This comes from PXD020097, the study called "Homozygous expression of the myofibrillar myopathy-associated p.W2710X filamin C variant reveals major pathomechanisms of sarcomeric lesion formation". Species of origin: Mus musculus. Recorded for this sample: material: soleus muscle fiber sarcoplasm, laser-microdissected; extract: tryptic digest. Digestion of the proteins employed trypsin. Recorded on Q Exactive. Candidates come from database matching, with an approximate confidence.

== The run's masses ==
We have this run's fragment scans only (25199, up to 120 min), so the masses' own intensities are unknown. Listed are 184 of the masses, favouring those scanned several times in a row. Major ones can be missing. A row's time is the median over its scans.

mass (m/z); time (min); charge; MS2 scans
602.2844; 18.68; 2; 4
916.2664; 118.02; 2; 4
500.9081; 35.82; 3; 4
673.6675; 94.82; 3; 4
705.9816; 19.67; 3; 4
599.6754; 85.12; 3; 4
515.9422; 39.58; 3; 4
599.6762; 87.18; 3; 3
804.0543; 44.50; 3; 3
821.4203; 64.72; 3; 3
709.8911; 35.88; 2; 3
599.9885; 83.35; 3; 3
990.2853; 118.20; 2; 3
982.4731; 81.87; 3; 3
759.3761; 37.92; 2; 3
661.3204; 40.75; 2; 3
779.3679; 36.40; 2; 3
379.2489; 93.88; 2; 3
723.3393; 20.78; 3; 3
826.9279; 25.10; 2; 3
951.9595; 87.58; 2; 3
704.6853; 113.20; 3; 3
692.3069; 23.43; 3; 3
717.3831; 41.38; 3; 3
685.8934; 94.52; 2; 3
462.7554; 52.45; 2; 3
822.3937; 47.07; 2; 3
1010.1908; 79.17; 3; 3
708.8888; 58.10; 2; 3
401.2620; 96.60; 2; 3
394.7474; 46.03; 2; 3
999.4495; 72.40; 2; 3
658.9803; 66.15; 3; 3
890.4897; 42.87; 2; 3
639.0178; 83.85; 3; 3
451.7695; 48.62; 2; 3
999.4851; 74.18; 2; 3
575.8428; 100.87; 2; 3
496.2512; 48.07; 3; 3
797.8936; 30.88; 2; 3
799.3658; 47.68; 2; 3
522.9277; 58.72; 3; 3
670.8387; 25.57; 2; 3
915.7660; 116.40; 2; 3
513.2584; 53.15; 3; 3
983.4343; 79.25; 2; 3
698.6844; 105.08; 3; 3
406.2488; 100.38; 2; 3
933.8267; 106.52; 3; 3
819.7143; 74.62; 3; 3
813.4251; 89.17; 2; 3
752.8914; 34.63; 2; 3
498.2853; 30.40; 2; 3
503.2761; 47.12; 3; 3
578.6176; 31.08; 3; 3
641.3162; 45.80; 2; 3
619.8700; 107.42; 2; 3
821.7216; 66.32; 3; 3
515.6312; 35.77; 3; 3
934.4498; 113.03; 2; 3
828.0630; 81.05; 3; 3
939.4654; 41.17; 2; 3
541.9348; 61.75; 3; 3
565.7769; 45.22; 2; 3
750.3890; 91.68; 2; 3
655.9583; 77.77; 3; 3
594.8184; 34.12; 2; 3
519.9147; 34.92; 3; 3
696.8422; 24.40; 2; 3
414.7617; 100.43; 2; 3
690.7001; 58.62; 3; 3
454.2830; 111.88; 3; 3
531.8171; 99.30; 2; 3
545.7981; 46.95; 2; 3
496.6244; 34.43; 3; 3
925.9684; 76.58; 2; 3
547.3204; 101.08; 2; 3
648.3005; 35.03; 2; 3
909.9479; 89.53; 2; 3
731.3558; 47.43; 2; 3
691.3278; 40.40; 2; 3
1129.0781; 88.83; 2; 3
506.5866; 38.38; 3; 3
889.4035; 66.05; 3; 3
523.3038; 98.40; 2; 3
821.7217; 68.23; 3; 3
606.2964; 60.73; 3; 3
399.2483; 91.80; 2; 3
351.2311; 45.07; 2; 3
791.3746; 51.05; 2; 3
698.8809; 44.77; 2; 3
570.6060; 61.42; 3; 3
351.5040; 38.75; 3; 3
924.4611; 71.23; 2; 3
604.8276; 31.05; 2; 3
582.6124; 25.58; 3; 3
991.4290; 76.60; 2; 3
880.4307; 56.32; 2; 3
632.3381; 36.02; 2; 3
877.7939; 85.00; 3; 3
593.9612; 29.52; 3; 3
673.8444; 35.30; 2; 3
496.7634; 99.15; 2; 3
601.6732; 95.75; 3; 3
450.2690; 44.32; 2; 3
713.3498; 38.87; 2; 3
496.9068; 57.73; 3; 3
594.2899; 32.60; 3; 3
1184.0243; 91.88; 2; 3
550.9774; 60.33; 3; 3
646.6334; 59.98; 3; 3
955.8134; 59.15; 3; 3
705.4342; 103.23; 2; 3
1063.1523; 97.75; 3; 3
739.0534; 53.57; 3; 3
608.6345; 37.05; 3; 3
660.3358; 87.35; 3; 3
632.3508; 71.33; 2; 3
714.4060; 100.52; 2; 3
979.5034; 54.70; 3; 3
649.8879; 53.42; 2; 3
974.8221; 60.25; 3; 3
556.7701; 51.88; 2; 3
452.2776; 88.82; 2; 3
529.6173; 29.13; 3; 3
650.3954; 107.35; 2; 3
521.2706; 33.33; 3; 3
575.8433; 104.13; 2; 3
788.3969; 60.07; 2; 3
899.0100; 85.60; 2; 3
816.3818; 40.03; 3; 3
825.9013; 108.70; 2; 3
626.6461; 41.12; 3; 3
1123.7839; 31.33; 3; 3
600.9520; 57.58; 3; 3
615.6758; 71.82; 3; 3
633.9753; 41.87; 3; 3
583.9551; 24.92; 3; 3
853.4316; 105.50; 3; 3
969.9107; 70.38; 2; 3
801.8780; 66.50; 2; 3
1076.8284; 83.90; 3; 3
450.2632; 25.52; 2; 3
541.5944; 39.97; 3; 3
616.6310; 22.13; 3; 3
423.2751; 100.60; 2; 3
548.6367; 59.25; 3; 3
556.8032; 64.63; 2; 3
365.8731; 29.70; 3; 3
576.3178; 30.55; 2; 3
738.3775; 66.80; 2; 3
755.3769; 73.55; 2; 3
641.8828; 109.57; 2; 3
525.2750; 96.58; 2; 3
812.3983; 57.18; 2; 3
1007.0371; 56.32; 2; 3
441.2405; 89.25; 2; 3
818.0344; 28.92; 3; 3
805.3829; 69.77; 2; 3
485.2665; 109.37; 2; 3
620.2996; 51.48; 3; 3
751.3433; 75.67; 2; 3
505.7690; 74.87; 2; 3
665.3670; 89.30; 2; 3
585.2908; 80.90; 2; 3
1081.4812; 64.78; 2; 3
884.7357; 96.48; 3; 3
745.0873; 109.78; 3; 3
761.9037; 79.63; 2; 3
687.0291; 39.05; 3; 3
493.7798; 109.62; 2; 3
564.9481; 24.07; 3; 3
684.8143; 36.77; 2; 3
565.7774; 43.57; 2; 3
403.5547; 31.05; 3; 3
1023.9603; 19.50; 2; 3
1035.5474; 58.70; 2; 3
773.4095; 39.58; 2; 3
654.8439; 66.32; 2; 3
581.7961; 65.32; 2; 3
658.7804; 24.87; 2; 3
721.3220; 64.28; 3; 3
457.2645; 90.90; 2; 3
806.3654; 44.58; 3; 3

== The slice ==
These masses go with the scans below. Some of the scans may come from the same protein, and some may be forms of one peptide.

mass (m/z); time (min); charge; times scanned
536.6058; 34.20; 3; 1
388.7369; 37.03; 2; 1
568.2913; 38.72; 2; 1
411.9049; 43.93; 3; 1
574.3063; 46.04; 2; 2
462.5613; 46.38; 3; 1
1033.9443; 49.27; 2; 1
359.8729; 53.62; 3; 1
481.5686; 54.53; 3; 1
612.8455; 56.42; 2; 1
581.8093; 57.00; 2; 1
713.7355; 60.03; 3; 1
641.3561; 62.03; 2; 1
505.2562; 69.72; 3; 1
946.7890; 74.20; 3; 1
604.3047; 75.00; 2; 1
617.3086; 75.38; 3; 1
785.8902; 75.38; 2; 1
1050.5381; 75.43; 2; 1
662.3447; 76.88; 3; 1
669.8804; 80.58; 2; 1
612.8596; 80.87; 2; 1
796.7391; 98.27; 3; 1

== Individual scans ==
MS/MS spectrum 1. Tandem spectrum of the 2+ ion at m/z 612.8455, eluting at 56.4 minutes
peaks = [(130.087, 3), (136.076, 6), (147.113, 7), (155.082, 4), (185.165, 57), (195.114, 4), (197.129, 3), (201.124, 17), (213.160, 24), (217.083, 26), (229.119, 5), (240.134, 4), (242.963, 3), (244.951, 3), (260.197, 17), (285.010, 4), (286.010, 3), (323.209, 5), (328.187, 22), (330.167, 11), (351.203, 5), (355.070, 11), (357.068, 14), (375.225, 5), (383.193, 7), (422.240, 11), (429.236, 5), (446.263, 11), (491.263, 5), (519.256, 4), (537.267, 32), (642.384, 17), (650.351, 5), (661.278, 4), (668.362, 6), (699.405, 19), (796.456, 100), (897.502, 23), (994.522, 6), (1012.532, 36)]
Assignment: VLDTPGPVADLK
How sure: confident, 99%
Other candidates: -
Source protein: Titin (Ttn, A2ASS6)
Fragment ions:
130.087	y1-17
147.113	y1
155.082	internal PG
185.165	a2
197.129	internal PV
201.124	internal LD-28
213.160	b2
217.083	internal DT
229.119	internal LD
260.197	y2
328.187	b3
330.167	internal LDT
351.203	internal PGPV
375.225	y3
383.193	internal PVAD
422.240	internal PGPVA
429.236	b4
446.263	y4
537.267	internal PGPVAD
642.384	y6
699.405	y7
796.456	y8
897.502	y9
994.522	y10-18
1012.532	y10

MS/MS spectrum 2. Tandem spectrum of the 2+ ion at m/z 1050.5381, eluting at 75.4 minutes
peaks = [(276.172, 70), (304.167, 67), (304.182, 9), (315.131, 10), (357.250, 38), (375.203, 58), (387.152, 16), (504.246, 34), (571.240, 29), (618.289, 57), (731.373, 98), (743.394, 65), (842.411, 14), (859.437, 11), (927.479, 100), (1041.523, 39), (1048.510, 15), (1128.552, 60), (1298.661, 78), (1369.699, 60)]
Assignment: [Carbamidomethyl]-VFAENLAGLSNPSPSSDPIK
How sure: likely, 75%
Other candidates: -
Source protein: Titin (Ttn, A2ASS6), if the peptide is right
Fragment ions:
276.172	a2
304.167	b2
315.131	internal AEN
357.250	y3
375.203	b3
387.152	internal PSSD
504.246	b4
571.240	internal PSPSSD
618.289	b5
731.373	b6
743.394	y7
842.411	b8-17
859.437	b8
927.479	y9
1041.523	y10
1128.552	y11
1298.661	y13
1369.699	y14

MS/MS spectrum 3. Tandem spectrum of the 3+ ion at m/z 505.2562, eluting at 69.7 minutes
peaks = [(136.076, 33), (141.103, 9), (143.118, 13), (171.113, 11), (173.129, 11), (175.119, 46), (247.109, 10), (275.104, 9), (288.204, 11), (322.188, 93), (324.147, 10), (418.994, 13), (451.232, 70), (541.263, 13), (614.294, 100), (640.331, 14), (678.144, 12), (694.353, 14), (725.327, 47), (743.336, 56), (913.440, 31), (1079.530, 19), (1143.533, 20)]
Assignment: VTGLTEGLEYEFR
How sure: confident, 99%
Other candidates: -
Source protein: Titin (Ttn, A2ASS6)
Fragment ions:
136.076	immonium Y
143.118	internal GL-28
171.113	internal GL
173.129	a2
175.119	y1
322.188	y2
451.232	y3
614.294	y4
640.331	b7-18
725.327	y5-18
743.336	y5
913.440	y7
1143.533	y9

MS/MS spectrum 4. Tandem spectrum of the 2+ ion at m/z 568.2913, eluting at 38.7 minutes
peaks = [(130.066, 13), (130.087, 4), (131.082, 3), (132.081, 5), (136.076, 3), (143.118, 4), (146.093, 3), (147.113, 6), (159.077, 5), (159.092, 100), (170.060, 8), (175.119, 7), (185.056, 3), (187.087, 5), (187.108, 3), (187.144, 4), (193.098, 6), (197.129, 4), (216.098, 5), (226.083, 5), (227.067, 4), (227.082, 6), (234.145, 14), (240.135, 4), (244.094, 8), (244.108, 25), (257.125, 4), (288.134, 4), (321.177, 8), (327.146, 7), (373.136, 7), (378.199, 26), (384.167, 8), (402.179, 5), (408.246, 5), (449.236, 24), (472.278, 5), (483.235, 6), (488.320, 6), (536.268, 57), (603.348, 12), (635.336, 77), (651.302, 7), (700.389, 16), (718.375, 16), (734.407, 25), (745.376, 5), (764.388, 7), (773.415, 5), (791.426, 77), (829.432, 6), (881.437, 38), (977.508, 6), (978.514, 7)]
Assignment: GTWGVVSAGSSK
How sure: confident, 99%
Other candidates: -
Source protein: Titin (Ttn, A2ASS6)
Fragment ions:
130.087	y1-17
131.082	a2
147.113	y1
159.077	b2
159.092	immonium W
187.108	internal VS
216.098	internal SAG
234.145	y2
244.108	internal WG
288.134	internal TW
321.177	y3
327.146	b3-18
378.199	y4
384.167	b4-18
402.179	b4
449.236	y5
483.235	b5-18
536.268	y6
635.336	y7
734.407	y8
773.415	y9-18
791.426	y9
977.508	y10
978.514	y10 iso1

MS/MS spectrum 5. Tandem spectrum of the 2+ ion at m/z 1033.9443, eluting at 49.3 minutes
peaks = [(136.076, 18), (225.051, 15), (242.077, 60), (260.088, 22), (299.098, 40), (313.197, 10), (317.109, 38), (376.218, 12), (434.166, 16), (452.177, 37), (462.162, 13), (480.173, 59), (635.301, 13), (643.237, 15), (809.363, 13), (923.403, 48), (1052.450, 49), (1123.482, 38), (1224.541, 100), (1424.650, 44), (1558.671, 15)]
Assignment: [Carbamidomethyl]-DSGYYSLTAENSSGSDTQK
How sure: likely, 75%
Other candidates: -
Source protein: Titin (Ttn, A2ASS6), if the peptide is right
Fragment ions:
136.076	immonium Y
242.077	b2-18
260.088	b2
299.098	b3-18
317.109	b3
376.218	y3
452.177	a4
462.162	b4-18
480.173	b4
635.301	y6
643.237	b5
809.363	y8
923.403	y9
1052.450	y10
1123.482	y11
1224.541	y12
1424.650	y14

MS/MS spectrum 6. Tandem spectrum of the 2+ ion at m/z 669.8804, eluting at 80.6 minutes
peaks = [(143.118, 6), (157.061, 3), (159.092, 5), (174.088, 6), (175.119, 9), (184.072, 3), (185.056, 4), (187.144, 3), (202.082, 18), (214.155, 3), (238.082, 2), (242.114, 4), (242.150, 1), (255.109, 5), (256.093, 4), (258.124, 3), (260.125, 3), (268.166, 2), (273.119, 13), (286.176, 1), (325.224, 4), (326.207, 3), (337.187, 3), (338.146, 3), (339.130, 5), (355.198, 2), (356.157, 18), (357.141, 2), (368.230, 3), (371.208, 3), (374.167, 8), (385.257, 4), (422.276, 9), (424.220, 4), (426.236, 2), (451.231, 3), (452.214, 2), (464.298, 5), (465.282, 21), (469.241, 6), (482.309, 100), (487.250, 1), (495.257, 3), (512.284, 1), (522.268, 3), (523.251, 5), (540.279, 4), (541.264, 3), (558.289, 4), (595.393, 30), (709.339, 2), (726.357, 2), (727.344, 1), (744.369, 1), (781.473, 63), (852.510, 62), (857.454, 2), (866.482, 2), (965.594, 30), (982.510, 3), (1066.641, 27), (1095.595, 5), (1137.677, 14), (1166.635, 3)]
Assignment: NSATLAWLPPLR
How sure: confident, 99%
Other candidates: -
Source protein: Titin (Ttn, A2ASS6)
Fragment ions:
159.092	immonium W
174.088	a2
175.119	y1
184.072	b2-18
185.056	b2-17
202.082	b2
242.114	internal SAT-18
255.109	b3-18
256.093	b3-17
258.124	internal AW
260.125	internal SAT
268.166	internal ATL-18
273.119	b3
286.176	internal ATL
356.157	b4-18
357.141	b4-17
368.230	y3-17
371.208	internal LAW
374.167	b4
385.257	y3
464.298	y4-18
465.282	y4-17
469.241	b5-18
482.309	y4
487.250	b5
540.279	b6-18
541.264	b6-17
558.289	b6
595.393	y5
726.357	b7-18
727.344	b7-17
744.369	b7
781.473	y6
852.510	y7
857.454	b8
965.594	y8
1066.641	y9
1137.677	y10

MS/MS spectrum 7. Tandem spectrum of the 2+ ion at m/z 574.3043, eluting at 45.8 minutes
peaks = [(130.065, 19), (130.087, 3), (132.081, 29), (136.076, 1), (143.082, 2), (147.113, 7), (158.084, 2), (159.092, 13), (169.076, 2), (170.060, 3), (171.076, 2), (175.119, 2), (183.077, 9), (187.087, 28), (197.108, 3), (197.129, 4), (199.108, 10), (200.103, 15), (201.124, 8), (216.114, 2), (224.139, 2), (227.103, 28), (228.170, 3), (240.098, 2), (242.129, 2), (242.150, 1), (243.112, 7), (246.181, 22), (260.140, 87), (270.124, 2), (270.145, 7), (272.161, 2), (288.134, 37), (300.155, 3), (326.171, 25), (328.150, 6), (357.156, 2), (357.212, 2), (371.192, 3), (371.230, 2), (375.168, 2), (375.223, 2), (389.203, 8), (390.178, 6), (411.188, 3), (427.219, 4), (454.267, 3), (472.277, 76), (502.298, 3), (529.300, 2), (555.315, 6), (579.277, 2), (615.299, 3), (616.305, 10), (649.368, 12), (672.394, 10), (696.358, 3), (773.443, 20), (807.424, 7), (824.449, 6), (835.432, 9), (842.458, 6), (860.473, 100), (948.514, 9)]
Assignment: TWSTVTPEVK
How sure: confident, 99%
Other candidates: -
Source protein: Titin (Ttn, A2ASS6)
Fragment ions:
130.087	y1-17
147.113	y1
159.092	immonium W
199.108	internal TP
201.124	internal TV
227.103	internal PE
228.170	y2-18
246.181	y2
260.140	a2
270.124	b2-18
288.134	b2
326.171	internal PEV
328.150	internal TPE
357.156	b3-18
357.212	y3-18
375.168	b3
375.223	y3
389.203	internal STVT
427.219	internal VTPE
454.267	y4-18
472.277	y4
555.315	y5-18
672.394	y6
773.443	y7
842.458	y8-18
860.473	y8

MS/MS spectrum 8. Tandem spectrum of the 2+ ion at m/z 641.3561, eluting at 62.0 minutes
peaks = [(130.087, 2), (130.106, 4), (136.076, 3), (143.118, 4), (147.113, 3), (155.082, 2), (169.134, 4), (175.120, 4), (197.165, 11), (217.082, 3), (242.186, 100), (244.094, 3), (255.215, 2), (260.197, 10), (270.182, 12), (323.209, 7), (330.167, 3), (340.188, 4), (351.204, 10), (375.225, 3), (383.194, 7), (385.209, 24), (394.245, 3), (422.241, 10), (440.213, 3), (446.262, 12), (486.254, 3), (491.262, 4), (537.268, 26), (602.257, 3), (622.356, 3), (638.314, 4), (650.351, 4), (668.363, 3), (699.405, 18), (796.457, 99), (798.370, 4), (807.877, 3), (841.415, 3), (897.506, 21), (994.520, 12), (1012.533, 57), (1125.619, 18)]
Compared with scan 1, the neutral mass is about 57.02 Da heavier. Recurring here: that scan's y1, y2, y3, y4, y7, y8, y9 and y10. Shifted by that mass: that scan's b2 to 270.182, b3 to 385.209, b4 to 486.254.
Assignment: [Carbamidomethyl]-VLDTPGPVADLK
How sure: likely, 80%
Other candidates: -
Source protein: Titin (Ttn, A2ASS6), if the peptide is right
Fragment ions:
130.087	y1-17
147.113	y1
155.082	internal PG
217.082	internal DT
242.186	a2
260.197	y2
270.182	b2
330.167	internal LDT
351.204	internal PGPV
375.225	y3
383.194	internal PVAD
385.209	b3
422.241	internal PGPVA
446.262	y4
486.254	b4
537.268	internal PGPVAD
699.405	y7
796.457	y8
897.506	y9
994.520	y10-18
1012.533	y10
1125.619	y11

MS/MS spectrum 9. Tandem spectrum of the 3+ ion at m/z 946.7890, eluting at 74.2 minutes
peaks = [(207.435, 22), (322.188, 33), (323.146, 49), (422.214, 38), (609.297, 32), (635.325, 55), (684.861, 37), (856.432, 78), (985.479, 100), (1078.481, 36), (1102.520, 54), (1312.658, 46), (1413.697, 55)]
Assignment: ANHVNVPDC[Carbamidomethyl]AFTVTDLVEGGKYEFR
How sure: probable, 90%
Other candidates: -
Source protein: Titin (Ttn, A2ASS6)
Fragment ions:
322.188	y2
323.146	b3
422.214	b4
635.325	b6
856.432	y7
985.479	y8
1078.481	b10
1102.520	y19^2
1312.658	y11
1413.697	y12

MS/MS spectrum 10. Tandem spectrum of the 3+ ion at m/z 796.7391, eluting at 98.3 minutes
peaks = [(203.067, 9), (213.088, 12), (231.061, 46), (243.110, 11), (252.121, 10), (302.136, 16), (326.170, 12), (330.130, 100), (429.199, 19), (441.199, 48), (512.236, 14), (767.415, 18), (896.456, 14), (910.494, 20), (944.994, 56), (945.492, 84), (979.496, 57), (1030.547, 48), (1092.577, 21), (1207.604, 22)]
Assignment: DDVVAPDLDLKDLPDLC[Carbamidomethyl]YLAK
How sure: probable, 90%
Other candidates: -
Source protein: Titin (Ttn, A2ASS6)
Fragment ions:
203.067	a2
213.088	internal PD
231.061	b2
302.136	a3
326.170	internal PDL
330.130	b3
429.199	b4
441.199	internal PDLD
767.415	y6
896.456	y15^2
944.994	y16^2
945.492	y16^2 iso1
979.496	y8
1092.577	y9
1207.604	y10

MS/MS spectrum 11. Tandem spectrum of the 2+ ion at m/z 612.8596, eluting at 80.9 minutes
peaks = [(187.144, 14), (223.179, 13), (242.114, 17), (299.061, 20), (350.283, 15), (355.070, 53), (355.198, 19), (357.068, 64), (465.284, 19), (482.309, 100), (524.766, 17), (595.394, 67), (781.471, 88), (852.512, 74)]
Compared with scan 6, the neutral mass is about 114.04 Da lighter. Shared peaks include that scan's y4, y5, y6 and y7.
Assignment: SATLAWLPPLR
How sure: probable, 90%
Other candidates: -
Source protein: Titin (Ttn, A2ASS6)
Fragment ions:
242.114	b3-18
355.198	b4-18
465.284	y4-17
482.309	y4
595.394	y5
781.471	y6
852.512	y7

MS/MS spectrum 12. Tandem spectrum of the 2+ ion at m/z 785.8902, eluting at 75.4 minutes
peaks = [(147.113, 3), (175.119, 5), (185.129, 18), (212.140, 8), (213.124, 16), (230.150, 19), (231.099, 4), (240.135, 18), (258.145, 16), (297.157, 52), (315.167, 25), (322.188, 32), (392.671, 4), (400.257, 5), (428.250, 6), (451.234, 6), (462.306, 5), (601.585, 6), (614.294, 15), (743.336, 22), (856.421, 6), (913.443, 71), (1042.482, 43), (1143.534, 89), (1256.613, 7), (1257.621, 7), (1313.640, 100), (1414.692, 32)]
Compared with scan 3, this peptide measures about 57.02 Da heavier. Recurring here: that scan's y1, y2, y3, y4, y5, y7 and y9.
Assignment: [Carbamidomethyl]-VTGLTEGLEYEFR
How sure: probable, 85%
Other candidates: -
Source protein: Titin (Ttn, A2ASS6)
Fragment ions:
175.119	y1
230.150	a2
231.099	internal TE
240.135	b2-18
258.145	b2
297.157	b3-18
315.167	b3
322.188	y2
400.257	a4
428.250	b4
451.234	y3
614.294	y4
743.336	y5
856.421	y6
913.443	y7
1042.482	y8
1143.534	y9
1256.613	y10
1257.621	y10 iso1
1313.640	y11
1414.692	y12

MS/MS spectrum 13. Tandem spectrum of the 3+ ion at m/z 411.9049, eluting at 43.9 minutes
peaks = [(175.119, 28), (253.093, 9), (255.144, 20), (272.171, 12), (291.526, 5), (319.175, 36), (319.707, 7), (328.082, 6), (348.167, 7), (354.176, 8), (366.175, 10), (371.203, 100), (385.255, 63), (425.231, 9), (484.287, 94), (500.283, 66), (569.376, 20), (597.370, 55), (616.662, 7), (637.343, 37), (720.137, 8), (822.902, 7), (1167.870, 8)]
Assignment: RVDLIHDLPR
How sure: probable, 90%
Other candidates: -
Source protein: Titin (Ttn, A2ASS6)
Fragment ions:
175.119	y1
253.093	internal HD
255.144	y2-17
272.171	y2
319.175	y5^2
354.176	b3-17
366.175	internal IHD
371.203	b3
385.255	y3
425.231	b7^2
484.287	b4
500.283	y4
569.376	a5
597.370	b5
637.343	y5

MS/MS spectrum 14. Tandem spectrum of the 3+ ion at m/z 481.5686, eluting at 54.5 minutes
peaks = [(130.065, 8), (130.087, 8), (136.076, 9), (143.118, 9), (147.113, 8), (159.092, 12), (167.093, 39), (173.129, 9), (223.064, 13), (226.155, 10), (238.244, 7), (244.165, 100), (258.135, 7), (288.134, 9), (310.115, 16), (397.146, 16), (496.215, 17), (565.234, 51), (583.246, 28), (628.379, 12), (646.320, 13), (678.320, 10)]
Assignment: [Carbamidomethyl]-HDSVSLTWTDPK
How sure: possible, 55%
Other candidates: H[Carbamidomethyl]DSVSLTWTDPK - unlikely, 15%
The fragments leave the site open.
Source protein: Titin (Ttn, A2ASS6), if the peptide is right
Fragment ions for the leading candidate:
130.087	y1-17
147.113	y1
159.092	immonium W
167.093	a1
226.155	y2-18
244.165	y2
288.134	internal TW
310.115	b2
397.146	b3
496.215	b4
565.234	b5-18
583.246	b5
646.320	y5
678.320	b6-18

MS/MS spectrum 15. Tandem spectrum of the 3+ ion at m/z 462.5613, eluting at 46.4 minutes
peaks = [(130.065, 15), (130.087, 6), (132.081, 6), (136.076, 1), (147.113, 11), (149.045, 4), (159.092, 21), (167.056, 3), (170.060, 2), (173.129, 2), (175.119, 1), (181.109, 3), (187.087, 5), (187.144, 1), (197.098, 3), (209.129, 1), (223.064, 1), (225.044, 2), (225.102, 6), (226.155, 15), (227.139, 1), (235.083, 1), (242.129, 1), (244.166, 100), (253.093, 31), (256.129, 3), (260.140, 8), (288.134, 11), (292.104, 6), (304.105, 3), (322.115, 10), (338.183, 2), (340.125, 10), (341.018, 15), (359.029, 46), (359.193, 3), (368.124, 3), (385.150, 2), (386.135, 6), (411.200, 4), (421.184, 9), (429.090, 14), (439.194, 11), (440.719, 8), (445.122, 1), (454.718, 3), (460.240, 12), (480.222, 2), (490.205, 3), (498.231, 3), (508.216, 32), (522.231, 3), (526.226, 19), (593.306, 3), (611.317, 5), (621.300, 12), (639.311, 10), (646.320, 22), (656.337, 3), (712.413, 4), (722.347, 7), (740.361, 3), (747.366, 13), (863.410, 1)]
Assignment: HDSVSLTWTDPK
How sure: confident, 99%
Other candidates: -
Source protein: Titin (Ttn, A2ASS6)
Fragment ions:
130.087	y1-17
147.113	y1
159.092	immonium W
226.155	y2-18
227.139	y2-17
235.083	b2-18
244.166	y2
253.093	b2
260.140	internal TW-28
288.134	internal TW
322.115	b3-18
340.125	b3
359.193	y3
411.200	a4
421.184	b4-18
439.194	b4
454.718	b8-18^2
460.240	y4
498.231	a5
508.216	b5-18
526.226	b5
611.317	a6
621.300	b6-18
639.311	b6
646.320	y5
722.347	b7-18
740.361	b7
747.366	y6

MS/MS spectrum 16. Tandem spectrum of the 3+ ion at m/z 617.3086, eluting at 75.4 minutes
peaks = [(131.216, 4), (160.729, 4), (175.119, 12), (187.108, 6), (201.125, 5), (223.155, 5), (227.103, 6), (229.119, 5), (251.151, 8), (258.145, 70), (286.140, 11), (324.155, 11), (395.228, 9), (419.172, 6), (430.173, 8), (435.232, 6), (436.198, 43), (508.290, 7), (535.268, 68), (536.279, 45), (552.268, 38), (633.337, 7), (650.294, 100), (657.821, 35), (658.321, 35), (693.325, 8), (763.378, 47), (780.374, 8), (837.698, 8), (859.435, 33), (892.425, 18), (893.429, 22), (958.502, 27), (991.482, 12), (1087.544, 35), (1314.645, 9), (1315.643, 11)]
Assignment: DILH[Carbamidomethyl]PPEVELDVTC[Carbamidomethyl]R
How sure: unlikely, 35%
Other candidates: [Carbamidomethyl]-DILHPPEVELDVTC[Carbamidomethyl]R - unlikely, 30%; D[Carbamidomethyl]ILHPPEVELDVTC[Carbamidomethyl]R - unlikely, 5%
The fragments leave the site open.
Source protein: Titin (Ttn, A2ASS6), if the peptide is right
Fragment ions for the leading candidate:
175.119	y1
201.125	a2
227.103	internal PE
229.119	b2
324.155	internal PPE
419.172	y3-17
436.198	y3
508.290	a4
535.268	y4
536.279	b4
552.268	internal PPEVE
633.337	b5
650.294	y5
657.821	y11^2
658.321	y11^2 iso1
763.378	y6
859.435	b7
892.425	y7
958.502	b8
991.482	y8
1087.544	b9
1314.645	y11
1315.643	b11

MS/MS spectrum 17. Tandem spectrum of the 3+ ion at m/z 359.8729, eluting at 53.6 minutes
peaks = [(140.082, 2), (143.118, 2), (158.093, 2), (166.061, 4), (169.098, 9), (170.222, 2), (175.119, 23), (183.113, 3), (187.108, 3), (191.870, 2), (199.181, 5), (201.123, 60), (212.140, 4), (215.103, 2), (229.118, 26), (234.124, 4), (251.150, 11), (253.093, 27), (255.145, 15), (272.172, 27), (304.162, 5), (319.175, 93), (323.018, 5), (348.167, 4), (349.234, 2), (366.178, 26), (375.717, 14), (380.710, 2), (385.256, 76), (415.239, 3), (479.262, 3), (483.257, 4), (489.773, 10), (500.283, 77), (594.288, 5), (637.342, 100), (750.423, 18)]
Relative to scan 13, this peptide measures about 156.10 Da lighter. The peaks in common include scan 13's y1, y2, y3, y4, y5 and y5^2. Moved by the same mass: scan 13's b3 to 215.103 (b2 here).
Assignment: VDLIHDLPR
How sure: confident, 99%
Other candidates: -
Source protein: Titin (Ttn, A2ASS6)
Fragment ions:
158.093	y1-17
175.119	y1
187.108	a2
201.123	internal DL-28
215.103	b2
229.118	internal DL
251.150	internal IH
253.093	internal HD
255.145	y2-17
272.172	y2
319.175	y5^2
366.178	internal IHD
375.717	y6^2
385.256	y3
479.262	internal DLIH
483.257	y4-17
489.773	y8^2
500.283	y4
637.342	y5
750.423	y6

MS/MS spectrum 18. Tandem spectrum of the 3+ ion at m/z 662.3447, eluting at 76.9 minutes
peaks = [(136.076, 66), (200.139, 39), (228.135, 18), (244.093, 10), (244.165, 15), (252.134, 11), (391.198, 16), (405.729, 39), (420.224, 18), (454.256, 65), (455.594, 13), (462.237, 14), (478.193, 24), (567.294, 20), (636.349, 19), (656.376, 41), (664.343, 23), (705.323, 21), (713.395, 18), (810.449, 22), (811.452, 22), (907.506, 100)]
Assignment: [Carbamidomethyl]-AVYAQDPLYPPGPPAFPK
How sure: likely, 75%
Other candidates: -
Source protein: Titin (Ttn, A2ASS6), if the peptide is right
Fragment ions:
136.076	immonium Y
200.139	a2
228.135	b2
244.093	internal QD
244.165	y2
252.134	internal PPG
391.198	b3
405.729	y8^2
420.224	internal PGPPA
454.256	y9^2
462.237	b4
478.193	internal YAQD
567.294	internal PGPPAF
656.376	y6
705.323	b6
713.395	y7
810.449	y8
811.452	y8 iso1
907.506	y9

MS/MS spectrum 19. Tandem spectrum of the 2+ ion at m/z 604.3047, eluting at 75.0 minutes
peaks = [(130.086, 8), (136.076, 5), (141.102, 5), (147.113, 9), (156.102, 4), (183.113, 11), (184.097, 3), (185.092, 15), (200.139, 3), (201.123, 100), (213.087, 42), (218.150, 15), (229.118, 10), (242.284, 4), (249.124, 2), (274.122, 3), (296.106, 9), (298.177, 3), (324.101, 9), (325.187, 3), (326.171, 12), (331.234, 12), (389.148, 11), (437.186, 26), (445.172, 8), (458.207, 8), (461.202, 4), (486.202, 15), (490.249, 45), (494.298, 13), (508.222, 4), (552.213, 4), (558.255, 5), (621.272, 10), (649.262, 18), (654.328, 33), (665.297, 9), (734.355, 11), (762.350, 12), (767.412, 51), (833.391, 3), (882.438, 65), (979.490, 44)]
Assignment: DLPDLC[Carbamidomethyl]YLAK
How sure: confident, 99%
Other candidates: -
Source protein: Titin (Ttn, A2ASS6)
Fragment ions:
130.086	y1-17
136.076	immonium Y
147.113	y1
185.092	internal PD-28
200.139	y2-18
201.123	a2
213.087	internal PD
218.150	y2
229.118	b2
274.122	internal LC[Carbamidomethyl]
296.106	internal C[Carbamidomethyl]Y-28
298.177	a3
324.101	internal C[Carbamidomethyl]Y
326.171	b3
331.234	y3
389.148	internal DLC[Carbamidomethyl]
437.186	internal LC[Carbamidomethyl]Y
486.202	internal PDLC[Carbamidomethyl]
490.249	y8^2
494.298	y4
508.222	internal C[Carbamidomethyl]YLA
552.213	internal DLC[Carbamidomethyl]Y
649.262	internal PDLC[Carbamidomethyl]Y
654.328	y5
762.350	internal PDLC[Carbamidomethyl]YL
767.412	y6
882.438	y7
979.490	y8

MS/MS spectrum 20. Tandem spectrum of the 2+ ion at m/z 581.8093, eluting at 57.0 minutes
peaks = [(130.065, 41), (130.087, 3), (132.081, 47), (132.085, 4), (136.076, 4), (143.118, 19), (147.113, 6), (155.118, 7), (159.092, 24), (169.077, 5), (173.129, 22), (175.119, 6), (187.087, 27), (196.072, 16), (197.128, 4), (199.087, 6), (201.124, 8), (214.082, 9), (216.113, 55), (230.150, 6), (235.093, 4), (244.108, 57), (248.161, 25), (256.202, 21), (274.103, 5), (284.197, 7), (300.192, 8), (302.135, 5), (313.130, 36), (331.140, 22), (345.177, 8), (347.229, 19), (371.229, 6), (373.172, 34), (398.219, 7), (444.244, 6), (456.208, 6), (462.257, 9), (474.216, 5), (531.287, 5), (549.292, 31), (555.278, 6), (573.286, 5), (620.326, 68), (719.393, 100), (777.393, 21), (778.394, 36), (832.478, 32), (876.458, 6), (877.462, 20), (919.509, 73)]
Assignment: GWSIVASDVTK
How sure: confident, 99%
Other candidates: -
Source protein: Titin (Ttn, A2ASS6)
Fragment ions:
130.087	y1-17
147.113	y1
159.092	immonium W
173.129	internal SI-28
201.124	internal SI
216.113	a2
230.150	y2-18
244.108	b2
248.161	y2
274.103	internal ASD
284.197	internal IVA
300.192	internal SIV
302.135	internal SDV
313.130	b3-18
331.140	b3
347.229	y3
371.229	internal SIVA
373.172	internal VASD
444.244	y4-18
462.257	y4
549.292	y5
620.326	y6
719.393	y7
832.478	y8
919.509	y9

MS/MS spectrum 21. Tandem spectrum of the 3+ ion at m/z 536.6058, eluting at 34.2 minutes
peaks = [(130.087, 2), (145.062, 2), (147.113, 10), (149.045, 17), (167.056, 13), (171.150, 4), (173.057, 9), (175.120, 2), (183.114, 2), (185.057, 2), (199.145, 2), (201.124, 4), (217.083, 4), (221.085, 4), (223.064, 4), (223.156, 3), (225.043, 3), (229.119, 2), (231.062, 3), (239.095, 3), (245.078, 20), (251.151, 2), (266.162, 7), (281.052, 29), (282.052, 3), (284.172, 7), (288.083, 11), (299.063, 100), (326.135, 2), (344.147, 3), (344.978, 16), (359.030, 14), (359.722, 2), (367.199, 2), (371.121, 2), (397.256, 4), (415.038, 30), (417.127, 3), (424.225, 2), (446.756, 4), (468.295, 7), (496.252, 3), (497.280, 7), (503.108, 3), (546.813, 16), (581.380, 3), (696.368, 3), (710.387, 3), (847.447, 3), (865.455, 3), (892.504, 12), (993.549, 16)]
Assignment: GDDEVVTSSHLAIHK
How sure: confident, 99%
Other candidates: -
Source protein: Titin (Ttn, A2ASS6)
Fragment ions:
130.087	y1-17
145.062	a2
147.113	y1
173.057	b2
266.162	y2-18
284.172	y2
288.083	b3
326.135	internal DEV-18
344.147	internal DEV
359.722	y6^2
397.256	y3
417.127	b4
446.756	y8^2
468.295	y4
497.280	y9^2
546.813	y10^2
581.380	y5
892.504	y8
993.549	y9

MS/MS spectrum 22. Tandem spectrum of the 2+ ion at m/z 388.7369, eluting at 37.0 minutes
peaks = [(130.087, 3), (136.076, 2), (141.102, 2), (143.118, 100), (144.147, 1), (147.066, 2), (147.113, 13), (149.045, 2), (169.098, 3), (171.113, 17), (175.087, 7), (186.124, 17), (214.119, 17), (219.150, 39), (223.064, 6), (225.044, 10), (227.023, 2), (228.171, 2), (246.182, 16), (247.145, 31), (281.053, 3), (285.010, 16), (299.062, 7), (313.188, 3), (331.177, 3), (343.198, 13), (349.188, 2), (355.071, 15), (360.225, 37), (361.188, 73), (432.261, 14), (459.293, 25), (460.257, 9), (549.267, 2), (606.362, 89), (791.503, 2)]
Assignment: AVFVNVK
How sure: probable, 95%
Other candidates: -
Source protein: Titin (Ttn, A2ASS6)
Fragment ions:
130.087	y1-17
143.118	a2
147.113	y1
171.113	b2
186.124	internal VN-28
214.119	internal VN
219.150	internal VF-28
228.171	y2-18
246.182	y2
247.145	internal VF
313.188	internal VNV
343.198	y3-17
360.225	y3
361.188	internal FVN
459.293	y4
460.257	internal VFVN
606.362	y5

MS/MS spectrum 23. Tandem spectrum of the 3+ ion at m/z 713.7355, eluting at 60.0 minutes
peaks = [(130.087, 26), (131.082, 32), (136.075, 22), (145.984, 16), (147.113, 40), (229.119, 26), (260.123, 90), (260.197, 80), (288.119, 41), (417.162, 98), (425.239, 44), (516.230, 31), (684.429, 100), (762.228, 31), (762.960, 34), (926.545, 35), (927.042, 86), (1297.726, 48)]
Assignment: [Carbamidomethyl]-TEEVVVKEDLQKPVLDLK
How sure: unlikely, 35%
Other candidates: -
Source protein: Titin (Ttn, A2ASS6), if the peptide is right
Fragment ions:
130.087	y1-17
131.082	a1
147.113	y1
229.119	internal EV
260.123	a2
260.197	y2
288.119	b2
417.162	b3
425.239	internal PVLD
516.230	b4
684.429	y6
762.960	y13^2
926.545	y16^2
1297.726	y11

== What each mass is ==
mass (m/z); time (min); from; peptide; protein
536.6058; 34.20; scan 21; GDDEVVTSSHLAIHK; Ttn
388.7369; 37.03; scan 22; AVFVNVK; Ttn
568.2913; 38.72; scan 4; GTWGVVSAGSSK; Ttn
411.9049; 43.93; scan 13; RVDLIHDLPR; Ttn
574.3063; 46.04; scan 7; TWSTVTPEVK; Ttn
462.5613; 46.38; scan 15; HDSVSLTWTDPK; Ttn
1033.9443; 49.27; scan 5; [Carbamidomethyl]-DSGYYSLTAENSSGSDTQK (uncertain); Ttn, if the peptide is right
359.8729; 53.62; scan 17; VDLIHDLPR; Ttn
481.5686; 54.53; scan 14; [Carbamidomethyl]-HDSVSLTWTDPK (uncertain); Ttn, if the peptide is right
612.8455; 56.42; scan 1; VLDTPGPVADLK; Ttn
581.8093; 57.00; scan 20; GWSIVASDVTK; Ttn
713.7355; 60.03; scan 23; [Carbamidomethyl]-TEEVVVKEDLQKPVLDLK (only a guess); Ttn, if the peptide is right
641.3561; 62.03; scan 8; [Carbamidomethyl]-VLDTPGPVADLK (uncertain); Ttn, if the peptide is right
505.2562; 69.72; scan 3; VTGLTEGLEYEFR; Ttn
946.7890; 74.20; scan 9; ANHVNVPDC[Carbamidomethyl]AFTVTDLVEGGKYEFR; Ttn
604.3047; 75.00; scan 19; DLPDLC[Carbamidomethyl]YLAK; Ttn
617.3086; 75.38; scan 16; DILH[Carbamidomethyl]PPEVELDVTC[Carbamidomethyl]R (only a guess); Ttn, if the peptide is right
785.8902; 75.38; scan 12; [Carbamidomethyl]-VTGLTEGLEYEFR; Ttn
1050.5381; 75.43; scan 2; [Carbamidomethyl]-VFAENLAGLSNPSPSSDPIK (uncertain); Ttn, if the peptide is right
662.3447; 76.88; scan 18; [Carbamidomethyl]-AVYAQDPLYPPGPPAFPK (uncertain); Ttn, if the peptide is right
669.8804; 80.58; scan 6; NSATLAWLPPLR; Ttn
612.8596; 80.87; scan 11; SATLAWLPPLR; Ttn
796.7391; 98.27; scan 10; DDVVAPDLDLKDLPDLC[Carbamidomethyl]YLAK; Ttn

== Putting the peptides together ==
- Scans 1, 3, 4, 6, 7, 9, 10, 11, 12, 13, 15, 17, 19, 20, 21 and 22: 15 peptides of Titin (Ttn, A2ASS6). These scans cover residues 19438-19449, 19743-19752, 19836-19846, 20477-20495, 20533-20542, 20602-20613, 20724-20738, 21764-21784, 21978-21989, 22026-22038 and 22112-22136 of its 35213 residues. Scans 2, 5, 8, 14, 16, 18 and 23 may belong here too.